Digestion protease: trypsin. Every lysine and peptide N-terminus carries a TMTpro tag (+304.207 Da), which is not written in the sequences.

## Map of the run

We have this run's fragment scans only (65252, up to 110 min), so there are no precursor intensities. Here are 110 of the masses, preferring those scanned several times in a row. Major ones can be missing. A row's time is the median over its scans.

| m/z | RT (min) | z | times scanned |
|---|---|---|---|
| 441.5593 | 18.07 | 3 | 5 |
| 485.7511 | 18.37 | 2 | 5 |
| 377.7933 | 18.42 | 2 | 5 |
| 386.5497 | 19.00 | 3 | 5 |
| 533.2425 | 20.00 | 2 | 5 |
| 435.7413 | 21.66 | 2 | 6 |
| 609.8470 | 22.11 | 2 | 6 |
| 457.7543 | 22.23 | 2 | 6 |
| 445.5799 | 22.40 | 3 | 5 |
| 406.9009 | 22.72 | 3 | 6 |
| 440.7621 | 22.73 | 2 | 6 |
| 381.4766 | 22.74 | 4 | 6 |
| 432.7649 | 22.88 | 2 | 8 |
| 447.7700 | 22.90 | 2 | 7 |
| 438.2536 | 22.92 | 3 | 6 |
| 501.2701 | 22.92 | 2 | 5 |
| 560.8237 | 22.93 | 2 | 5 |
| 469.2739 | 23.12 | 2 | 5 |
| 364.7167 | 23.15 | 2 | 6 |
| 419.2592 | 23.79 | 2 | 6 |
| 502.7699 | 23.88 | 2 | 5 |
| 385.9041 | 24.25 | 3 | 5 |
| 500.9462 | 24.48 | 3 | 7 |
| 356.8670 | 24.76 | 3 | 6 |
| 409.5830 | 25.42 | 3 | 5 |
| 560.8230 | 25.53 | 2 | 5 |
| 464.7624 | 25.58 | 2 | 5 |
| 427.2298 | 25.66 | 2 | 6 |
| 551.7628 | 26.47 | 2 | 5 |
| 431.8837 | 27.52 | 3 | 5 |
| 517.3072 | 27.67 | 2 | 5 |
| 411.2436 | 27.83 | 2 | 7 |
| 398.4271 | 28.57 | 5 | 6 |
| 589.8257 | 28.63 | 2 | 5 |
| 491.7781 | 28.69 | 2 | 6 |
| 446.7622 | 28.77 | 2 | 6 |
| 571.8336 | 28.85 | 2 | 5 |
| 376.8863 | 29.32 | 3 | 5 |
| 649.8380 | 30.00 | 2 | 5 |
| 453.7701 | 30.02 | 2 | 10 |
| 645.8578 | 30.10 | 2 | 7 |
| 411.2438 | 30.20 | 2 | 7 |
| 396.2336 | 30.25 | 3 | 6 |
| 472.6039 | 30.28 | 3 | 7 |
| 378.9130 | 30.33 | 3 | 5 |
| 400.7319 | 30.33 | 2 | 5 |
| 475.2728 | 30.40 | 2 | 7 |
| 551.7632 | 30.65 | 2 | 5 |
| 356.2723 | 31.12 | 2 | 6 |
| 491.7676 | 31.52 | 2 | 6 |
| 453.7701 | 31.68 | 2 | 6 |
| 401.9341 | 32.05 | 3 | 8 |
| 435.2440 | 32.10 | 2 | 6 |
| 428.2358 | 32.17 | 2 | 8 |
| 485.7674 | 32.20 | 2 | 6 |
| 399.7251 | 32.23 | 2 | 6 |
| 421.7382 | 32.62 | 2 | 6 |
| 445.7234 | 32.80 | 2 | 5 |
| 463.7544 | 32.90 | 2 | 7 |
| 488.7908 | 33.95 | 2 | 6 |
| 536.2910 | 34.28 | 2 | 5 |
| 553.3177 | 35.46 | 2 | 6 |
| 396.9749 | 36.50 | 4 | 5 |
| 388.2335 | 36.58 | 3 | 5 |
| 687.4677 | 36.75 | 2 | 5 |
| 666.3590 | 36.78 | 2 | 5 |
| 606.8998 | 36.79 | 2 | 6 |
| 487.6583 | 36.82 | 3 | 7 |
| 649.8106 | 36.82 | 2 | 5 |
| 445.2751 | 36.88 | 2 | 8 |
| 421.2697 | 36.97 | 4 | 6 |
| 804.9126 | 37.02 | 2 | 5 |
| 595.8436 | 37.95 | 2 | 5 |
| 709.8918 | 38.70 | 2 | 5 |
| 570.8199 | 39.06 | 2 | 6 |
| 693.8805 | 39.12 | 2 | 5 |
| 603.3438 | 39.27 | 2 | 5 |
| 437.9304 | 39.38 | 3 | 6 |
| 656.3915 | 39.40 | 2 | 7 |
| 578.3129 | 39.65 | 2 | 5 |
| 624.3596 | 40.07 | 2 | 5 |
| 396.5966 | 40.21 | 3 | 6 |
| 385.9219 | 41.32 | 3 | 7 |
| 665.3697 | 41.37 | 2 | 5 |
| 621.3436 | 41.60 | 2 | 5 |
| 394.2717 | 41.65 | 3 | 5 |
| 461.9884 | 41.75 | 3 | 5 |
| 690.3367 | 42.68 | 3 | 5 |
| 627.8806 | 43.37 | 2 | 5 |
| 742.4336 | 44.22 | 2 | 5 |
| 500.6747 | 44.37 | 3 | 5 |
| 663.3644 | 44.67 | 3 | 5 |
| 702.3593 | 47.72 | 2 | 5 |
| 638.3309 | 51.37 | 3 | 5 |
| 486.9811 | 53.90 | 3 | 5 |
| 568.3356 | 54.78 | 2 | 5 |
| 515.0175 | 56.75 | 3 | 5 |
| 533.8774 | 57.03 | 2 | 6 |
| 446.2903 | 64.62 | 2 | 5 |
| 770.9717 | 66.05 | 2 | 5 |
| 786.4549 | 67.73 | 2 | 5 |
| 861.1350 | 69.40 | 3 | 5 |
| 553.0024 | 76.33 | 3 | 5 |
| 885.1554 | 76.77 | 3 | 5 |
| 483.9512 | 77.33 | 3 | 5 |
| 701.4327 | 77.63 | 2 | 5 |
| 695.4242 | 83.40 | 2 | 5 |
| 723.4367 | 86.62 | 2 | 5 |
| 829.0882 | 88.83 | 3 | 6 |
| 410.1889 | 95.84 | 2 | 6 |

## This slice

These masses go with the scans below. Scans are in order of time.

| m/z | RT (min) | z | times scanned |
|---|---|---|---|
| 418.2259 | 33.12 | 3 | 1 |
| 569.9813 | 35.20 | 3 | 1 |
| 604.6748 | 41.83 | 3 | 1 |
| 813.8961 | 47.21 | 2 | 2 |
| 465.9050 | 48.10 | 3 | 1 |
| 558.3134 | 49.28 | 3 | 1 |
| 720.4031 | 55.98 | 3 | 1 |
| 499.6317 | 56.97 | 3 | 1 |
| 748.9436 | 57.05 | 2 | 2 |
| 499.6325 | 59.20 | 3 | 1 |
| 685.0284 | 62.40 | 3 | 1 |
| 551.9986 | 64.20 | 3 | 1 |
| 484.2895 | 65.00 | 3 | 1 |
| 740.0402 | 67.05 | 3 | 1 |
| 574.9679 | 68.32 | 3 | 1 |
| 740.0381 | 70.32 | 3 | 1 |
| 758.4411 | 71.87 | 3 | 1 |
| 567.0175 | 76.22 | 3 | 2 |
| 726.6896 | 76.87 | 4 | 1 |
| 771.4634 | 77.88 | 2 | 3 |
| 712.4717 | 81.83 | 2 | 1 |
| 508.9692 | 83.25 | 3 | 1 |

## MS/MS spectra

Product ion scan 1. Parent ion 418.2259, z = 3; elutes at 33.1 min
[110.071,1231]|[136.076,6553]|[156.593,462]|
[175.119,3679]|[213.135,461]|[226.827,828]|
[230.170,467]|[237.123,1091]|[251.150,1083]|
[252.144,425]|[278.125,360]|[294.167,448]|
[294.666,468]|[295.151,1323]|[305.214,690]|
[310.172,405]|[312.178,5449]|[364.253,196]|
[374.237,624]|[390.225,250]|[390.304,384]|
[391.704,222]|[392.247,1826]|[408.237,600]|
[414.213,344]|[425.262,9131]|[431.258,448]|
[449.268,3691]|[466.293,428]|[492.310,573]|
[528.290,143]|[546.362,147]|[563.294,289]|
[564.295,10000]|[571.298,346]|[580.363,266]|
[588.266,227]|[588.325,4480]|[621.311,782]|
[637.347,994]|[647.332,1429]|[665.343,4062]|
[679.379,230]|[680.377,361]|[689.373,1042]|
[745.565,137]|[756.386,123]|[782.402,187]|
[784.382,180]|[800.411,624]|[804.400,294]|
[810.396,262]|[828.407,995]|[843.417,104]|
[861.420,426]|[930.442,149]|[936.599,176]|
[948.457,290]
Possible identities: {"SGDTYLHR": "99%"}
Assignments: 564.30 b3+; 425.26 y3+; 136.08 Y immonium; 312.18 y2+; 588.33 y4+; 665.34 b4+; 449.27 b2+; 175.12 y1+; 392.25 b1+; 647.33 b4-H2O+; 295.15 y2-NH3+; 110.07 H immonium; 251.15 int. LH; 689.37 y5+; 828.41 b5+; 637.35 a4+; 305.21 cleaved tag; 800.41 a5+; 408.24 y3-NH3+; 294.67 y4++; 156.59 y2++; 213.14 y3++; 431.26 b2-H2O+; 294.17 y2-H2O+; 861.42 y7+; 571.30 y4-NH3+; 414.21 int. YLH; 804.40 y6+; 810.40 b5-H2O+; 364.25 a1+; 843.42 y7-H2O+

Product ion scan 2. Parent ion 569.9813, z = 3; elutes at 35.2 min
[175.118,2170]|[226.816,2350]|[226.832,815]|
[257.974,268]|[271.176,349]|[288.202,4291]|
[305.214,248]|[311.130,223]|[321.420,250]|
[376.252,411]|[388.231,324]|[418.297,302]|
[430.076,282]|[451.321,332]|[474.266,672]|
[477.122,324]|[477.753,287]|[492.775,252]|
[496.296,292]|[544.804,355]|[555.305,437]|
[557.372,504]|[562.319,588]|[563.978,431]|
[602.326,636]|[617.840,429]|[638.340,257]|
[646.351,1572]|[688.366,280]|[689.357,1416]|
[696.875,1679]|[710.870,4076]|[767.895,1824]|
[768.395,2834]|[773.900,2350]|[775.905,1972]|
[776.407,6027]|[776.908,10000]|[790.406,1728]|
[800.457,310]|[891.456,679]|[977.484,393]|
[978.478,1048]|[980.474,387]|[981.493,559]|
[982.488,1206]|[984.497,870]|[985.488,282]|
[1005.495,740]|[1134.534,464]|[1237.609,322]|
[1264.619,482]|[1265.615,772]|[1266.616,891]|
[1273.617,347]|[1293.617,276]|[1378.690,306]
Possible identities: {"LRENTTSQGEIR": "99%"}
Assignments: 288.20 y2+; 710.87 b10++; 175.12 y1+; 790.41 y7+; 646.35 b9++; 689.36 y6+; 1005.50 y9+; 891.46 y8+; 474.27 y4+; 602.33 y5+; 557.37 b2-NH3+; 1134.53 y10+; 563.98 parent-H2O+++; 617.84 b8++; 544.80 b7-H2O++; 271.18 y2-NH3+; 1273.62 y11-NH3+; 800.46 b4-NH3+; 418.30 b1+; 305.21 cleaved tag

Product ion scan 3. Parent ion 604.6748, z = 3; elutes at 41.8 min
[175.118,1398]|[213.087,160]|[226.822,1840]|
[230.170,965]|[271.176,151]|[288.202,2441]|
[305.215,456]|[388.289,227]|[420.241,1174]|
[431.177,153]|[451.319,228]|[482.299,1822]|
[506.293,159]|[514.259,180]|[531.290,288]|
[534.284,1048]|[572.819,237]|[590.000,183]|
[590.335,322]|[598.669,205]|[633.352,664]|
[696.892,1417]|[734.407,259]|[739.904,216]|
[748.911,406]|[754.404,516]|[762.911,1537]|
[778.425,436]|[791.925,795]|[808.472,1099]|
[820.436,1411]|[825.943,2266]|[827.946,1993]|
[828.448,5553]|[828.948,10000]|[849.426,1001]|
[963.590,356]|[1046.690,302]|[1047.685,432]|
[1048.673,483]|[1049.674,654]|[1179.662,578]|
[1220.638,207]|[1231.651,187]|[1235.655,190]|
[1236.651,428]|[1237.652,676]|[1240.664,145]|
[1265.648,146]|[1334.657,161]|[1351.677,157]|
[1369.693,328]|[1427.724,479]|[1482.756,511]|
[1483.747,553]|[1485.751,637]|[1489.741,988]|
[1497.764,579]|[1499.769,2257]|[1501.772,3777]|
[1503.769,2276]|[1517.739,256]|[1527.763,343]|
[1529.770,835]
Possible identities: {"DNVTDKNELR": "99%"}
Assignments: 288.20 y2+; 482.30 y5++; 762.91 b8++; 696.89 y9++; 175.12 y1+; 420.24 b1+; 534.28 b2+; 849.43 b5+; 633.35 b3+; 1179.66 y7+; 754.40 b8-NH3++; 305.22 cleaved tag; 963.59 y5+; 590.34 y7++; 531.29 y4+; 734.41 b4+; 598.67 parent-H2O+++; 514.26 y4-NH3+; 506.29 a2+; 271.18 y2-NH3+

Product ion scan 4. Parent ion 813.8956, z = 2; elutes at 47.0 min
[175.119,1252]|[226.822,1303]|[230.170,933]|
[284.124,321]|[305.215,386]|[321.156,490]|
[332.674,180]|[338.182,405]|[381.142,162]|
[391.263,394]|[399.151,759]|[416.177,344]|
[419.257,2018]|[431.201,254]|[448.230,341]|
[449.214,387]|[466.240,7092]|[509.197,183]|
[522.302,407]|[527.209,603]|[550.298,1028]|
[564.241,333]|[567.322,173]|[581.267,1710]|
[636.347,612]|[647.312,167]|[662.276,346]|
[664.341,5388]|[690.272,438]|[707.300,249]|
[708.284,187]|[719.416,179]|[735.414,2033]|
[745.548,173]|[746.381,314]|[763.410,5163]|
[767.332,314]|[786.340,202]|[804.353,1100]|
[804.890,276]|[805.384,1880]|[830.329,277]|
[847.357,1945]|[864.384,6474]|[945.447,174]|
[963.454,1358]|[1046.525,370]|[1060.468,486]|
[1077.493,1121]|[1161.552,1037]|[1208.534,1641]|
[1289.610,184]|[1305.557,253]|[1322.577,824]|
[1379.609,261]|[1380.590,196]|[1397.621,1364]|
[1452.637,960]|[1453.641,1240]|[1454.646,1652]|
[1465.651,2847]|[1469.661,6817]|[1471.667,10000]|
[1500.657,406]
Possible identities: {"NMNVPGEDQYR": "99%"}
Assignments: 466.24 y3+; 864.38 y7+; 664.34 b3+; 763.41 b4+; 735.41 a4+; 419.26 b1+; 847.36 y7-NH3+; 805.38 parent-NH3++; 581.27 y4+; 1208.53 y10+; 963.45 y8+; 175.12 y1+; 1077.49 y9+; 1161.55 b8+; 550.30 b2+; 399.15 int. PGED; 636.35 a3+; 527.21 int. PGEDQ; 321.16 y2-NH3+; 1060.47 y9-NH3+; 690.27 int. PGEDQY; 522.30 a2+; 338.18 y2+; 391.26 a1+; 449.21 y3-NH3+; 305.22 cleaved tag; 1046.53 b7+; 448.23 y3-H2O+; 564.24 y4-NH3+; 284.12 int. PGE; 767.33 y6+; 746.38 b4-NH3+; 804.89 parent-H2O++; 1289.61 b9+; 945.45 y8-H2O+; 647.31 b3-NH3+

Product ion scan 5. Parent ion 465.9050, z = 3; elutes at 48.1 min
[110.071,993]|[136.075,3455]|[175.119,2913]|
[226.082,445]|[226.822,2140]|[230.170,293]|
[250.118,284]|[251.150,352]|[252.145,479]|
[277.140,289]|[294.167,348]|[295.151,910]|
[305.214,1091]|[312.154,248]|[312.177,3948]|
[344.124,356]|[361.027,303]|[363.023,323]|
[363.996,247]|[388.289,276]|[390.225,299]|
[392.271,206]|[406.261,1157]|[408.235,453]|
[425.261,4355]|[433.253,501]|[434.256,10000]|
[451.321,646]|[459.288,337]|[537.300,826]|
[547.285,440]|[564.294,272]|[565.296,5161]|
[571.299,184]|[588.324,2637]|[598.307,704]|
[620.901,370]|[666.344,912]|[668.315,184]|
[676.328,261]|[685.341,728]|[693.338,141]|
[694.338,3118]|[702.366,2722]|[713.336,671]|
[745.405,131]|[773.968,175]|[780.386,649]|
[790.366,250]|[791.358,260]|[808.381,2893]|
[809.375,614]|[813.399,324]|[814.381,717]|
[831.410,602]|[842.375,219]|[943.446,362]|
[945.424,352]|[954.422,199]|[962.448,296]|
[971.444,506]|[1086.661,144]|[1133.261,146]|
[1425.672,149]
Possible identities: {"EMENYLHR": "99%"}
Assignments: 434.26 b1+; 565.30 b2+; 425.26 y3+; 312.18 y2+; 136.08 Y immonium; 694.34 b3+; 175.12 y1+; 808.38 b4+; 702.37 y5+; 588.32 y4+; 406.26 a1+; 305.21 cleaved tag; 110.07 H immonium; 666.34 a3+; 295.15 y2-NH3+; 537.30 a2+; 685.34 y5-NH3+; 814.38 y6-NH3+; 780.39 a4+; 831.41 y6+; 971.44 b5+; 408.24 y3-NH3+; 547.29 b2-H2O+; 943.45 a5+; 251.15 int. LH; 945.42 y7-NH3+; 294.17 y2-H2O+; 813.40 y6-H2O+; 962.45 y7+; 676.33 b3-H2O+; 791.36 b4-NH3+; 790.37 b4-H2O+; 954.42 b5-NH3+; 571.30 y4-NH3+

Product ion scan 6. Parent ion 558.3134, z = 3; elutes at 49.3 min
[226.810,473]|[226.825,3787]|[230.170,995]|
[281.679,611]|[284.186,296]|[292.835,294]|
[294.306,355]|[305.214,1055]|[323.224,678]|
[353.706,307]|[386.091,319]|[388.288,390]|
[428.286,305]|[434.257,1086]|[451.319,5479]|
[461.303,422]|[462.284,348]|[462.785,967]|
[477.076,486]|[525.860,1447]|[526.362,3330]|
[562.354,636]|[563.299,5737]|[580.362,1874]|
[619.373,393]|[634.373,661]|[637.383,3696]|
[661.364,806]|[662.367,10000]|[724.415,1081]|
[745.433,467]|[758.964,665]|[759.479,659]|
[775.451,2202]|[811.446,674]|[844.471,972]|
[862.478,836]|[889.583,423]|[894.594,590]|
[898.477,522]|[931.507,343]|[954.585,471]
Possible identities: {"EEVLSSSGEK": "99%"}
Assignments: 662.37 b3+; 563.30 b2+; 451.32 y1+; 637.38 y3+; 775.45 b4+; 580.36 y2+; 434.26 b1+; 724.42 y4+; 305.21 cleaved tag; 844.47 b5-H2O+; 862.48 b5+; 811.45 y5+; 634.37 a3+; 562.35 y2-H2O+; 281.68 y2-H2O++; 898.48 y6+; 619.37 y3-H2O+; 931.51 b6-H2O+; 353.71 y4-H2O++

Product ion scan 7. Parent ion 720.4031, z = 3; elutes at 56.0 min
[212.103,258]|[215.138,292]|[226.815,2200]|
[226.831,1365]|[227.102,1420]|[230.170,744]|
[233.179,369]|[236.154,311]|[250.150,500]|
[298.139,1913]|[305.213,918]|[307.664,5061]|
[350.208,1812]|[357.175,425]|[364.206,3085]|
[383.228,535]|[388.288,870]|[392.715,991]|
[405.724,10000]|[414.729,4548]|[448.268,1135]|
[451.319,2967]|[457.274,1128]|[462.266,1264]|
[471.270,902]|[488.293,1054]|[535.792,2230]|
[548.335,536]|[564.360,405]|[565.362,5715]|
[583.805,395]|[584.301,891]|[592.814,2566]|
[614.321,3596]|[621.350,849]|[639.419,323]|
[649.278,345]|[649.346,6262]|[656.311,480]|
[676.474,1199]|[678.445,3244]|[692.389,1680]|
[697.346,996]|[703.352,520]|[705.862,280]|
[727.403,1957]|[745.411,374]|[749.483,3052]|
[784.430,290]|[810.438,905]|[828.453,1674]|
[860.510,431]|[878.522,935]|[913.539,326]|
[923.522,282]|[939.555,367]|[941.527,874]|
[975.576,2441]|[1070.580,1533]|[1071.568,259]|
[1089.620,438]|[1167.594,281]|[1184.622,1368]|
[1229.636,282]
Possible identities: {"GHDITIENPEAINK": "99%"}
Assignments: 405.72 b5-H2O++; 565.36 y2+; 307.66 b3++; 414.73 b5++; 614.32 b3+; 678.45 y3+; 364.21 b4++; 749.48 y4+; 451.32 y1+; 592.81 b8++; 975.58 y6+; 535.79 b7++; 727.40 b4+; 298.14 int. PEA; 828.45 b5+; 1070.58 b7+; 227.10 int. PE; 1184.62 b8+; 462.27 b6-H2O++; 488.29 y6++; 697.35 b10-NH3++; 878.52 y5+; 305.21 cleaved tag; 810.44 b5-H2O+; 471.27 b6++; 584.30 b8-NH3++; 941.53 b6+; 548.34 y2-NH3+; 250.15 b2++; 1089.62 y7+; 860.51 y5-H2O+; 357.18 int. IEN; 583.81 b8-H2O++; 913.54 a6+; 215.14 int. IT; 923.52 b6-H2O+; 1167.59 b8-NH3+; 705.86 b10++; 212.10 int. NP

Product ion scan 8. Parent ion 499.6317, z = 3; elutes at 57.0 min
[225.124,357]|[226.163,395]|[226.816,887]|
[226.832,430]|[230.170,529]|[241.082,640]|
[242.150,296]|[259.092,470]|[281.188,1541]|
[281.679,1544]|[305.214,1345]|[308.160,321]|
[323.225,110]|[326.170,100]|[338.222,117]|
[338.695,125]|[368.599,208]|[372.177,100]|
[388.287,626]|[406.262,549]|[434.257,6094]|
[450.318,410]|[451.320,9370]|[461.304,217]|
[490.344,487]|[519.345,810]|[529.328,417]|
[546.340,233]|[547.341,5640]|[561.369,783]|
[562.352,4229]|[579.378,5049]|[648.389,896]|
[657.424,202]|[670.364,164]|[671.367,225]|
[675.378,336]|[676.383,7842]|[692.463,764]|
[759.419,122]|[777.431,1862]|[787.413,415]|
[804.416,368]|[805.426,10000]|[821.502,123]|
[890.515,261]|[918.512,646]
Possible identities: {"ELEELQK": "50%", "EIEELQK": "50%"}
Assignments, taking the likeliest candidate: 805.43 b4+; 451.32 y1+; 676.38 b3+; 434.26 b1+; 547.34 b2+; 579.38 y2+; 562.35 y2-NH3+; 777.43 a4+; 281.68 y2-NH3++; 305.21 cleaved tag; 648.39 a3+; 519.35 a2+; 561.37 y2-H2O+; 692.46 y3+; 918.51 b5+; 241.08 int. EE-H2O; 406.26 a1+; 259.09 int. EE; 529.33 b2-H2O+; 787.41 b4-H2O+; 226.16 y1++; 242.15 int. LQ; 890.52 a5+; 821.50 y4+; 338.22 y3-NH3++; 372.18 int. LEE

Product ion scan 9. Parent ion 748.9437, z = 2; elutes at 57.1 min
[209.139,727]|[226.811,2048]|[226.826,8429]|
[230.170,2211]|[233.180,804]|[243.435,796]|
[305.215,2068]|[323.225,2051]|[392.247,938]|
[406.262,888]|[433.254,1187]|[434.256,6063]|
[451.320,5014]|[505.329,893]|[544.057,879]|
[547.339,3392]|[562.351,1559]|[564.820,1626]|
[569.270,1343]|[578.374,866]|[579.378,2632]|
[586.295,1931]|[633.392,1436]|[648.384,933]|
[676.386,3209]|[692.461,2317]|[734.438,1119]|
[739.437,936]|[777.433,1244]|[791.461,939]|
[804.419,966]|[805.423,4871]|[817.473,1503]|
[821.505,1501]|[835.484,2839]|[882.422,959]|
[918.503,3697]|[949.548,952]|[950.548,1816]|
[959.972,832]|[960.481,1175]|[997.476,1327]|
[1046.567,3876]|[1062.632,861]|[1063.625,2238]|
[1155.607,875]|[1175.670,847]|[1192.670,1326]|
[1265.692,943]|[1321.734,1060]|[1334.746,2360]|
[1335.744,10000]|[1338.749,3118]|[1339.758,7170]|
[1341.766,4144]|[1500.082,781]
Possible identities: {"ELEELQK": "50%", "EIEELQK": "50%"}
Assignments, taking the likeliest candidate: 434.26 b1+; 451.32 y1+; 805.42 b4+; 1046.57 b6+; 918.50 b5+; 547.34 b2+; 676.39 b3+; 579.38 y2+; 692.46 y3+; 1063.63 y6+; 305.22 cleaved tag; 950.55 y5+; 562.35 y2-NH3+; 821.51 y4+; 777.43 a4+; 648.38 a3+; 406.26 a1+

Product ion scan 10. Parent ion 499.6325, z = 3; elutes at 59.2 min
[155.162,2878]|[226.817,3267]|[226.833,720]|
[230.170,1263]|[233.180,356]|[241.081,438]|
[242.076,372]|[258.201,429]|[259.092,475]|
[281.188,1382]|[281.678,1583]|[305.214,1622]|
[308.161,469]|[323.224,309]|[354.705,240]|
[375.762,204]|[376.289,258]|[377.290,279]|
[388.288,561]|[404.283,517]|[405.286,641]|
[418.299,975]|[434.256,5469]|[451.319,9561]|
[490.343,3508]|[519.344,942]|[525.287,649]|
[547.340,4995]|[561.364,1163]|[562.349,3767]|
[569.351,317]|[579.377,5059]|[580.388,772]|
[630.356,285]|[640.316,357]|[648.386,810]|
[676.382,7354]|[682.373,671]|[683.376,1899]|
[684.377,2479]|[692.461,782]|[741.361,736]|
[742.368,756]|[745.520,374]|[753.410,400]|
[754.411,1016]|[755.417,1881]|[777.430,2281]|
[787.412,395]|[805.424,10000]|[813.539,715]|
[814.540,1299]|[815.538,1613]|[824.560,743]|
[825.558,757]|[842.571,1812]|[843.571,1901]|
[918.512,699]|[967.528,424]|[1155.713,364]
Possible identities: {"ELEELQK": "50%", "EIEELQK": "50%"}
Assignments, taking the likeliest candidate: 805.42 b4+; 451.32 y1+; 676.38 b3+; 434.26 b1+; 579.38 y2+; 547.34 b2+; 562.35 y2-NH3+; 777.43 a4+; 305.21 cleaved tag; 281.68 y2-NH3++; 561.36 y2-H2O+; 519.34 a2+; 648.39 a3+; 692.46 y3+; 918.51 b5+; 259.09 int. EE; 241.08 int. EE-H2O; 787.41 b4-H2O+

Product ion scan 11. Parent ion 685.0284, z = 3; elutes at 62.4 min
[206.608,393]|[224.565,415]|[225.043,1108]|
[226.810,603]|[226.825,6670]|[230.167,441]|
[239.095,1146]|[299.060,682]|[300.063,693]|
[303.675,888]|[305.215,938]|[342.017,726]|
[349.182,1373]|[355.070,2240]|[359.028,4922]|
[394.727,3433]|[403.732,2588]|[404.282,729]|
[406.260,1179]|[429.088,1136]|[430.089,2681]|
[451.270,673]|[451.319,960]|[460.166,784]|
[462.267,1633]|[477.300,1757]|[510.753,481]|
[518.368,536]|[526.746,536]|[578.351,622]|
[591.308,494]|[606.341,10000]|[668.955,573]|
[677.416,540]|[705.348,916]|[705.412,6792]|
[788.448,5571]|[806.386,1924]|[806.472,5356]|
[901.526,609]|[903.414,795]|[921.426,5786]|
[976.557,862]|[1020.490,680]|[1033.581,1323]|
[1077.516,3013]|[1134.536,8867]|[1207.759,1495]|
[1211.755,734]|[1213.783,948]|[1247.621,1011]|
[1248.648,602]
Possible identities: {"TAEVTLGGVDTNELSSR": "98%"}
Assignments: 606.34 b3+; 1134.54 y11+; 705.41 b4+; 921.43 y8+; 788.45 b5-H2O+; 1077.52 y10+; 806.39 y7+; 477.30 b2+; 462.27 y4+; 349.18 y3+; 1033.58 b8+; 406.26 b1+; 1247.62 y12+; 305.22 cleaved tag; 705.35 y6+; 976.56 b7+; 903.41 y8-H2O+; 460.17 int. DTNE; 1020.49 y9+; 578.35 a3+; 901.53 b6-H2O+; 677.42 a4+; 591.31 y5+; 510.75 y9++

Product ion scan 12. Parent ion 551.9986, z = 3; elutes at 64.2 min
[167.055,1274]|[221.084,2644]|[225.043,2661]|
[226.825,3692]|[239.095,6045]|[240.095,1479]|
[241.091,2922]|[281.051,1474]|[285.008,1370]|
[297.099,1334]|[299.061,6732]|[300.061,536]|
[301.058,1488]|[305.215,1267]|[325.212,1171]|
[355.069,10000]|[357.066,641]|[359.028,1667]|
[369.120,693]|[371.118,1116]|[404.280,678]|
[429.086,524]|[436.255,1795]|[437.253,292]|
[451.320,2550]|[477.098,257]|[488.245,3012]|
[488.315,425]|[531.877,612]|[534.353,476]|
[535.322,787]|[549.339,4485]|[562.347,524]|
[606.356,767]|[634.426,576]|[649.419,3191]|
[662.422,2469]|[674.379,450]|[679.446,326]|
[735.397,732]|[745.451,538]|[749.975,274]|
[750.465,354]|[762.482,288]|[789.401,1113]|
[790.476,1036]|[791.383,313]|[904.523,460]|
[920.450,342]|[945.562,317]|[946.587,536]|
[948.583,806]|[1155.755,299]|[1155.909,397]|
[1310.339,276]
Possible identities: {"MLLQNTPTK": "95%"}
Assignments: 549.34 b2+; 649.42 y3+; 451.32 y1+; 662.42 b3+; 436.26 b1+; 305.22 cleaved tag; 325.21 y3++; 790.48 b4+; 634.43 a3+; 534.35 y2-H2O+; 904.52 b5+; 750.47 y4+; 762.48 a4+

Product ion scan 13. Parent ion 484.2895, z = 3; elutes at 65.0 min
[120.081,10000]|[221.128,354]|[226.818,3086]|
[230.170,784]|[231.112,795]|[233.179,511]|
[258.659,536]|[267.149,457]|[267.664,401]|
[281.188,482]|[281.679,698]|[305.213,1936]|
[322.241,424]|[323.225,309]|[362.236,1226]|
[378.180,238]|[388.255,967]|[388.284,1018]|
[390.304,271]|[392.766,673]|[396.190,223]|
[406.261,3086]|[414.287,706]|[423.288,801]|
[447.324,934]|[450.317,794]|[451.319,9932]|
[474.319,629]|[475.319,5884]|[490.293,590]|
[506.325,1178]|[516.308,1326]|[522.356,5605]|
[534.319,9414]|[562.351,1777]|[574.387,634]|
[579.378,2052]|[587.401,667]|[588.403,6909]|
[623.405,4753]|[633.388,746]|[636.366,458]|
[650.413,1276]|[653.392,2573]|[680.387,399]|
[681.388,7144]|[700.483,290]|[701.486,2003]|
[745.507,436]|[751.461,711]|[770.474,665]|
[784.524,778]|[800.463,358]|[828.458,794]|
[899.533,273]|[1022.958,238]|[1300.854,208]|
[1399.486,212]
Possible identities: {"TQFFTAK": "99%"}
Assignments: 120.08 F immonium; 451.32 y1+; 534.32 b2+; 681.39 b3+; 522.36 y2+; 623.41 y3+; 406.26 b1+; 653.39 a3+; 305.21 cleaved tag; 516.31 b2-H2O+; 506.33 a2+; 828.46 b4+; 770.47 y4+; 800.46 a4+; 899.53 y5-H2O+; 378.18 int. FFT-H2O; 396.19 int. FFT
Further peaks fit a co-eluting peptide: GIILTAQK/3 at m/z 484.65, with 475.32 b2+; 579.38 y2+; 588.40 b3+; 650.41 y3+; 701.49 b4+; 751.46 y4+

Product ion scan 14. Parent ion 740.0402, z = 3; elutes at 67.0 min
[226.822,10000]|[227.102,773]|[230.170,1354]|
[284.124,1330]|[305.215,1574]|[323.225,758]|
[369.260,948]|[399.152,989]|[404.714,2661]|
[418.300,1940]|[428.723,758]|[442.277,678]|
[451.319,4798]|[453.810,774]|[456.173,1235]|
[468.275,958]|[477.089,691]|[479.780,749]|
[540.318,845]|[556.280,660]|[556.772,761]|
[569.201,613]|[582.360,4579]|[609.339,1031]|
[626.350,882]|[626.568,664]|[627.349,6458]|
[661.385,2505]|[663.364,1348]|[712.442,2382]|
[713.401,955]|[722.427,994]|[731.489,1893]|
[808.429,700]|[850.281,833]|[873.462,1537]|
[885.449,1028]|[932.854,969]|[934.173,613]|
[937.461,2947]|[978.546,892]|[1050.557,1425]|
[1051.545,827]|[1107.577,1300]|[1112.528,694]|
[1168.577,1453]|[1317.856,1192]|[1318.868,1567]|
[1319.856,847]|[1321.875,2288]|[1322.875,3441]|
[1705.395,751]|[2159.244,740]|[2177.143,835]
Possible identities: {"LENM[Oxidation]EIGPEGDMMK": "99%"}
Assignments: 451.32 y1+; 582.36 y2+; 937.46 b5+; 661.39 b3+; 418.30 b1+; 305.22 cleaved tag; 873.46 b5-CH4SO+; 1168.58 y8+; 1050.56 b6+; 284.12 int. GPE; 1107.58 b7+; 885.45 y5+; 399.15 int. PEGD; 713.40 y3+; 808.43 b4+; 556.28 y7++

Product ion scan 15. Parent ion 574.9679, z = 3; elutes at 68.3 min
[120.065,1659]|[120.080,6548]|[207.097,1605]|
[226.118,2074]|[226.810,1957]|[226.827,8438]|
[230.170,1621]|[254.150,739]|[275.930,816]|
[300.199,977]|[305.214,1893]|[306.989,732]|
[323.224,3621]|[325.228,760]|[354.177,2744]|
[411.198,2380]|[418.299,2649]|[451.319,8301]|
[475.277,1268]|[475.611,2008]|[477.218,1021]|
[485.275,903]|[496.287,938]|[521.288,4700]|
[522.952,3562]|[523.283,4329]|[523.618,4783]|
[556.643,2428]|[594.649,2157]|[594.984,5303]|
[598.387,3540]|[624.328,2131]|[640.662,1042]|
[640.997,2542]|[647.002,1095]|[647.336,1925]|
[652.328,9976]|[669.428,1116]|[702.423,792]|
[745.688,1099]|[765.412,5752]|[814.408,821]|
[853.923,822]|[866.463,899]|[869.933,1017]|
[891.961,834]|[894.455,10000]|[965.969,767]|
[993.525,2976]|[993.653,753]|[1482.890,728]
Possible identities: {"SEMLEVPQQGIST": "99%"}
Assignments: 894.46 b5+; 652.33 b3+; 765.41 b4+; 521.29 b2+; 993.53 b6+; 354.18 int. PQQ; 411.20 int. PQQG; 624.33 a3+; 305.21 cleaved tag; 120.07 y1+; 207.10 y2+; 866.46 a5+

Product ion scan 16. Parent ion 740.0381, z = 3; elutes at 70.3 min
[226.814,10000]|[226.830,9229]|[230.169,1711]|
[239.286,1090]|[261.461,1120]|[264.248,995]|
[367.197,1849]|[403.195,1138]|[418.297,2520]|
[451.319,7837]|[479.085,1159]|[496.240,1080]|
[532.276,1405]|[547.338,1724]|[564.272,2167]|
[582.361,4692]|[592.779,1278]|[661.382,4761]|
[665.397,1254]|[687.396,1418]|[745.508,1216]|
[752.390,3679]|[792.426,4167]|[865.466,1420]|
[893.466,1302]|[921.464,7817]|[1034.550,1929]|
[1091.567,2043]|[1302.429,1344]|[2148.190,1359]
Same precursor as scan 14, but 3 min later. A modification may sit on another residue here, which would move the fragments between the two sites. Shared peaks include scan 14's b1+, b3+, y1+ and y2+.
Possible identities: {"LENMEIGPEGDM[Oxidation]MK": "98%"}
Assignments: 451.32 y1+; 921.46 b5+; 661.38 b3+; 582.36 y2+; 792.43 b4+; 418.30 b1+; 564.27 y7++; 1091.57 b7+; 1034.55 b6+; 547.34 b2+; 532.28 y7-CH4SO++; 893.47 a5+; 592.78 y8++; 665.40 y3-CH4SO+

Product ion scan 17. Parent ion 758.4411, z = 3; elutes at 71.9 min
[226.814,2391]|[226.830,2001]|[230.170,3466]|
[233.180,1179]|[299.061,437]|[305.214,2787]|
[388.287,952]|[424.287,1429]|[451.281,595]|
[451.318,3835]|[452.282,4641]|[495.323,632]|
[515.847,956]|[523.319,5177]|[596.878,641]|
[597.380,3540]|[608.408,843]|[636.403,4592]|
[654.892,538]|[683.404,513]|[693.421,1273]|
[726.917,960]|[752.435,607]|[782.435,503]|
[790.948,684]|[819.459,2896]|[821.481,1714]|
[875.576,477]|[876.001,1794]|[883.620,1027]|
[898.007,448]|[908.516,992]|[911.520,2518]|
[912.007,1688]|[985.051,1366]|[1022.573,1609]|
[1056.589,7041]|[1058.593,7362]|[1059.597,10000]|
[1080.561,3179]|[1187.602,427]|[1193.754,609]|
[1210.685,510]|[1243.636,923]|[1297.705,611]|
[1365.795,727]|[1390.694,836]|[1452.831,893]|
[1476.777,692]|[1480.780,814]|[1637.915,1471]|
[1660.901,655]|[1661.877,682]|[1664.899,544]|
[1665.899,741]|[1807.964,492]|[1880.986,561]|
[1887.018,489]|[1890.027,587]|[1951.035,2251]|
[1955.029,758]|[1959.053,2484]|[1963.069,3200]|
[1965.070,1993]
Possible identities: {"FAIGQSGDYFKK": "99%"}
Assignments: 523.32 b2+; 452.28 b1+; 636.40 b3+; 451.32 y1+; 597.38 y4++; 1080.56 b8+; 819.46 y9++; 305.21 cleaved tag; 911.52 y11++; 876.00 y10++; 821.48 b5+; 912.01 b11++; 1637.92 y9+; 424.29 a1+; 693.42 b4+; 883.62 y2+; 908.52 b6+; 726.92 y7++; 515.85 y3++; 1243.64 b9+; 1452.83 y7+; 608.41 a3+; 1390.69 b10+; 1365.80 y6+; 790.95 y8++; 495.32 a2+; 1193.75 y4+; 752.44 parent-H2O+++; 654.89 y5++; 683.40 y6++; 782.44 y8-NH3++

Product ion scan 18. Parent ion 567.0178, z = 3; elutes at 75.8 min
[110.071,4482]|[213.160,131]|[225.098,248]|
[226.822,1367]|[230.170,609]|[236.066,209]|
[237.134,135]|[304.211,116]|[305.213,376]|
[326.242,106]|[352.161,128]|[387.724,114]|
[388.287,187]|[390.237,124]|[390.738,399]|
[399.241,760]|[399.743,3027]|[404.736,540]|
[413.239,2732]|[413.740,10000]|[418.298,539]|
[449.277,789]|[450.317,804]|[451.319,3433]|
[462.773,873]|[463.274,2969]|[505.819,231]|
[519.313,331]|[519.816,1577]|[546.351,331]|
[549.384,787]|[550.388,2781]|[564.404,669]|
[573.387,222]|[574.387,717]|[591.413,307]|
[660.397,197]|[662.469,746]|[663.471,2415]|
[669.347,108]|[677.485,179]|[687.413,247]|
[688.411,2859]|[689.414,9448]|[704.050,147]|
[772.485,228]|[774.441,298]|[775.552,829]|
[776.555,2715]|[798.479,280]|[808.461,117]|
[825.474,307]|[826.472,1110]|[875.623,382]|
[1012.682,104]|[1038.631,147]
Possible identities: {"LQNNFTIIK": "90%"}
Assignments: 451.32 y1+; 564.40 y2+; 418.30 b1+; 305.21 cleaved tag; 546.35 b2+; 774.44 b4+; 660.40 b3+; 677.49 y3+
Further peaks fit a co-eluting peptide: VGLDHVLLVK/3 at m/z 567.70, with 550.39 y2+; 574.39 b3+; 663.47 y3+; 689.41 b4+; 776.56 y4+; 826.47 b5+; 875.62 y5+; 1012.68 y6+; 1038.63 b7+

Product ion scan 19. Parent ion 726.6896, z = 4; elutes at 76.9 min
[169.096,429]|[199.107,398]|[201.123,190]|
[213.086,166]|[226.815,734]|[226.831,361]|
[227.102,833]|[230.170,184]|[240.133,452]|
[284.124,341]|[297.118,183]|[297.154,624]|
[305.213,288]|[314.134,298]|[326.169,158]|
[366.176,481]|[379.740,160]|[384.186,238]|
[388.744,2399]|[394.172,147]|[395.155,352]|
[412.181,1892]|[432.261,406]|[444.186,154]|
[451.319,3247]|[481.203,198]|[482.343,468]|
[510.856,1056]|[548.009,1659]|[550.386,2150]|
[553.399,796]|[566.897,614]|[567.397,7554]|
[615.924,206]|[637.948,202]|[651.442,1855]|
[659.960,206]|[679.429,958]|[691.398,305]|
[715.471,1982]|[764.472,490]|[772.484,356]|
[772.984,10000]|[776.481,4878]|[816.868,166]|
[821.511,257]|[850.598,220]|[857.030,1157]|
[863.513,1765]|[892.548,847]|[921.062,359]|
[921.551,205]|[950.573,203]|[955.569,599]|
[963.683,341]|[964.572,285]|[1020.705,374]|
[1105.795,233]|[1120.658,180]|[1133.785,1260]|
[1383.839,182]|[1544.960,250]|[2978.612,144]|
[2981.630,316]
Possible identities: {"KLLGLPAQDPAAGSLSPEVK": "99%"}
Assignments: 772.98 b9++; 567.40 b5++; 776.48 y4+; 451.32 y1+; 388.74 y4++; 550.39 y2+; 715.47 b8++; 412.18 int. PAQD; 651.44 b7++; 863.51 y5+; 1133.79 b5+; 857.03 b11++; 510.86 b4++; 679.43 y3+; 892.55 b12++; 227.10 int. PE; 297.15 int. PAQ; 955.57 b14-H2O++; 764.47 b9-NH3++; 482.34 b3++; 240.13 int. PAA; 169.10 int. PA; 432.26 y5++; 199.11 int. PE-CO; 1020.71 b4+; 921.06 b13++; 963.68 b3+; 284.12 int. DPA; 314.13 int. SPE; 305.21 cleaved tag; 964.57 b14++; 821.51 b10++; 1544.96 b9+; 384.19 int. PAAGS; 1105.80 a5+; 850.60 b2+; 615.92 b6++; 201.12 int. SL; 1120.66 y8+; 213.09 int. DP; 379.74 y4-H2O++; 326.17 int. PEV

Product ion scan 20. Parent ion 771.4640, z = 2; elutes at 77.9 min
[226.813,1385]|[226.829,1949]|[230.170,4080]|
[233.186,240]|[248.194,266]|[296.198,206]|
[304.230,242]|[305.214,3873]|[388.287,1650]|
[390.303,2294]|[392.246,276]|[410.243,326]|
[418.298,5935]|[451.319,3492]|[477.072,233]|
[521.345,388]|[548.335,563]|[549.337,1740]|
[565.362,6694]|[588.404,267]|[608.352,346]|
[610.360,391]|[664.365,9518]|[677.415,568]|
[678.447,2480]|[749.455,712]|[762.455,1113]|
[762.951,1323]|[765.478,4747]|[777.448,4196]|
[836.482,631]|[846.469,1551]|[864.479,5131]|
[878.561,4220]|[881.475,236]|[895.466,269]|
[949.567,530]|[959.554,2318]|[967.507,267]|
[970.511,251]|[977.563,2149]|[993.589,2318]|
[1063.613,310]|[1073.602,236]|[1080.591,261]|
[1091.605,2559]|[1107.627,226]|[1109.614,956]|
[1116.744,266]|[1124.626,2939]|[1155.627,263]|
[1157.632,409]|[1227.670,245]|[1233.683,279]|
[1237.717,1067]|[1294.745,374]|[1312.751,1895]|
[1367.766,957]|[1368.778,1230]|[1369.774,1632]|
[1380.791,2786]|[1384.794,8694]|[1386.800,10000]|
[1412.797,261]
Possible identities: {"LMDLSINK": "99%"}
Assignments: 664.37 b3+; 565.36 y2+; 418.30 b1+; 864.48 b5+; 765.48 y4+; 878.56 y5+; 777.45 b4+; 305.21 cleaved tag; 451.32 y1+; 1124.63 y7+; 1091.61 b7+; 678.45 y3+; 959.55 b6-H2O+; 993.59 y6+; 390.30 a1+; 977.56 b6+; 549.34 b2+; 846.47 b5-H2O+; 762.95 parent-NH3++; 762.46 parent-H2O++; 749.46 a4+; 836.48 a5+; 548.34 y2-NH3+; 949.57 a6+; 521.35 a2+; 1063.61 a7+; 1073.60 b7-H2O+

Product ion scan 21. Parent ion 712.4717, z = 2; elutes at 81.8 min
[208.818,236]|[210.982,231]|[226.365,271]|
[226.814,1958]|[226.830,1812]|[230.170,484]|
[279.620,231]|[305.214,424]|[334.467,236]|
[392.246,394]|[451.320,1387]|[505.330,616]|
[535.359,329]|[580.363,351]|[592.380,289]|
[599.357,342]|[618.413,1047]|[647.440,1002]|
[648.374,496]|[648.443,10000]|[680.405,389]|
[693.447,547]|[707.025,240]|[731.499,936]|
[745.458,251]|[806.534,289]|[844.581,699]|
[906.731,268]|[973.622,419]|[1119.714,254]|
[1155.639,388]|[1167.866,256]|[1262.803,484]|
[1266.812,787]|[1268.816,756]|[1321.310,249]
Possible identities: {"SLLLLQ[Deamidated]K": "99%"}
Assignments: 451.32 y1+; 618.41 b3+; 731.50 b4+; 844.58 b5+; 505.33 b2+; 693.45 y3+; 305.21 cleaved tag; 973.62 b6+; 392.25 b1+; 580.36 y2+; 806.53 y4+

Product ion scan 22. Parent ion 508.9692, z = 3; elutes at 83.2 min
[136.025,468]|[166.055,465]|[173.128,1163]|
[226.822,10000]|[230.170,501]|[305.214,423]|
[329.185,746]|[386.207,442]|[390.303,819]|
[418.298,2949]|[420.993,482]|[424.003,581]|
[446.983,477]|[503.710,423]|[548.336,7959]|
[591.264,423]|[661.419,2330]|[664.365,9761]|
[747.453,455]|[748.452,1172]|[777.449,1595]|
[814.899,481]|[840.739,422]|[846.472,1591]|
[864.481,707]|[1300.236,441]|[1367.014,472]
Against scan 20, the neutral mass is about 17.03 Da lighter. Shared peaks include scan 20's b1+, b3+, b4+ and b5+. Moved by the same mass: that scan's y2+ to 548.34, y3+ to 661.42, y4+ to 748.45.
Possible identities: {"LMDLSIN[Ammonia-loss]K": "75%", "another sequence or form": "25%"}
Assignments: 664.37 b3+; 548.34 y2+; 418.30 b1+; 661.42 y3+; 777.45 b4+; 846.47 b5-H2O+; 748.45 y4+; 390.30 a1+; 864.48 b5+; 305.21 cleaved tag

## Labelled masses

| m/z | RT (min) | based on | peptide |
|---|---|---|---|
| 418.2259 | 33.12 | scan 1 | SGDTYLHR |
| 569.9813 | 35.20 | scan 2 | LRENTTSQGEIR |
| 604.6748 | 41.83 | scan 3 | DNVTDKNELR |
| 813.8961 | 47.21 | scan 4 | NMNVPGEDQYR |
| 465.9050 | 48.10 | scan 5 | EMENYLHR |
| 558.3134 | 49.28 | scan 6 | EEVLSSSGEK |
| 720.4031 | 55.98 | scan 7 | GHDITIENPEAINK |
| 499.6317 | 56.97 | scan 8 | ELEELQK (I or L uncertain) |
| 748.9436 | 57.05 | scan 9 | ELEELQK (I or L uncertain) |
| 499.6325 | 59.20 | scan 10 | ELEELQK (I or L uncertain) |
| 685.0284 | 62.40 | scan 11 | TAEVTLGGVDTNELSSR |
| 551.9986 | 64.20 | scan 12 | MLLQNTPTK |
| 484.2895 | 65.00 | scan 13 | TQFFTAK |
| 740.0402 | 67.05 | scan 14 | LENM[Oxidation]EIGPEGDMMK |
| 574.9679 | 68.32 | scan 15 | SEMLEVPQQGIST |
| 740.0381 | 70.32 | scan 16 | LENMEIGPEGDM[Oxidation]MK |
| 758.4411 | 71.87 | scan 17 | FAIGQSGDYFKK |
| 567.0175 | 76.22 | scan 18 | LQNNFTIIK |
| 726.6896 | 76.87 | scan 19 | KLLGLPAQDPAAGSLSPEVK |
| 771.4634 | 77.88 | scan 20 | LMDLSINK |
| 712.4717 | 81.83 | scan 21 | SLLLLQ[Deamidated]K |
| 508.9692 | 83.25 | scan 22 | LMDLSIN[Ammonia-loss]K (uncertain) |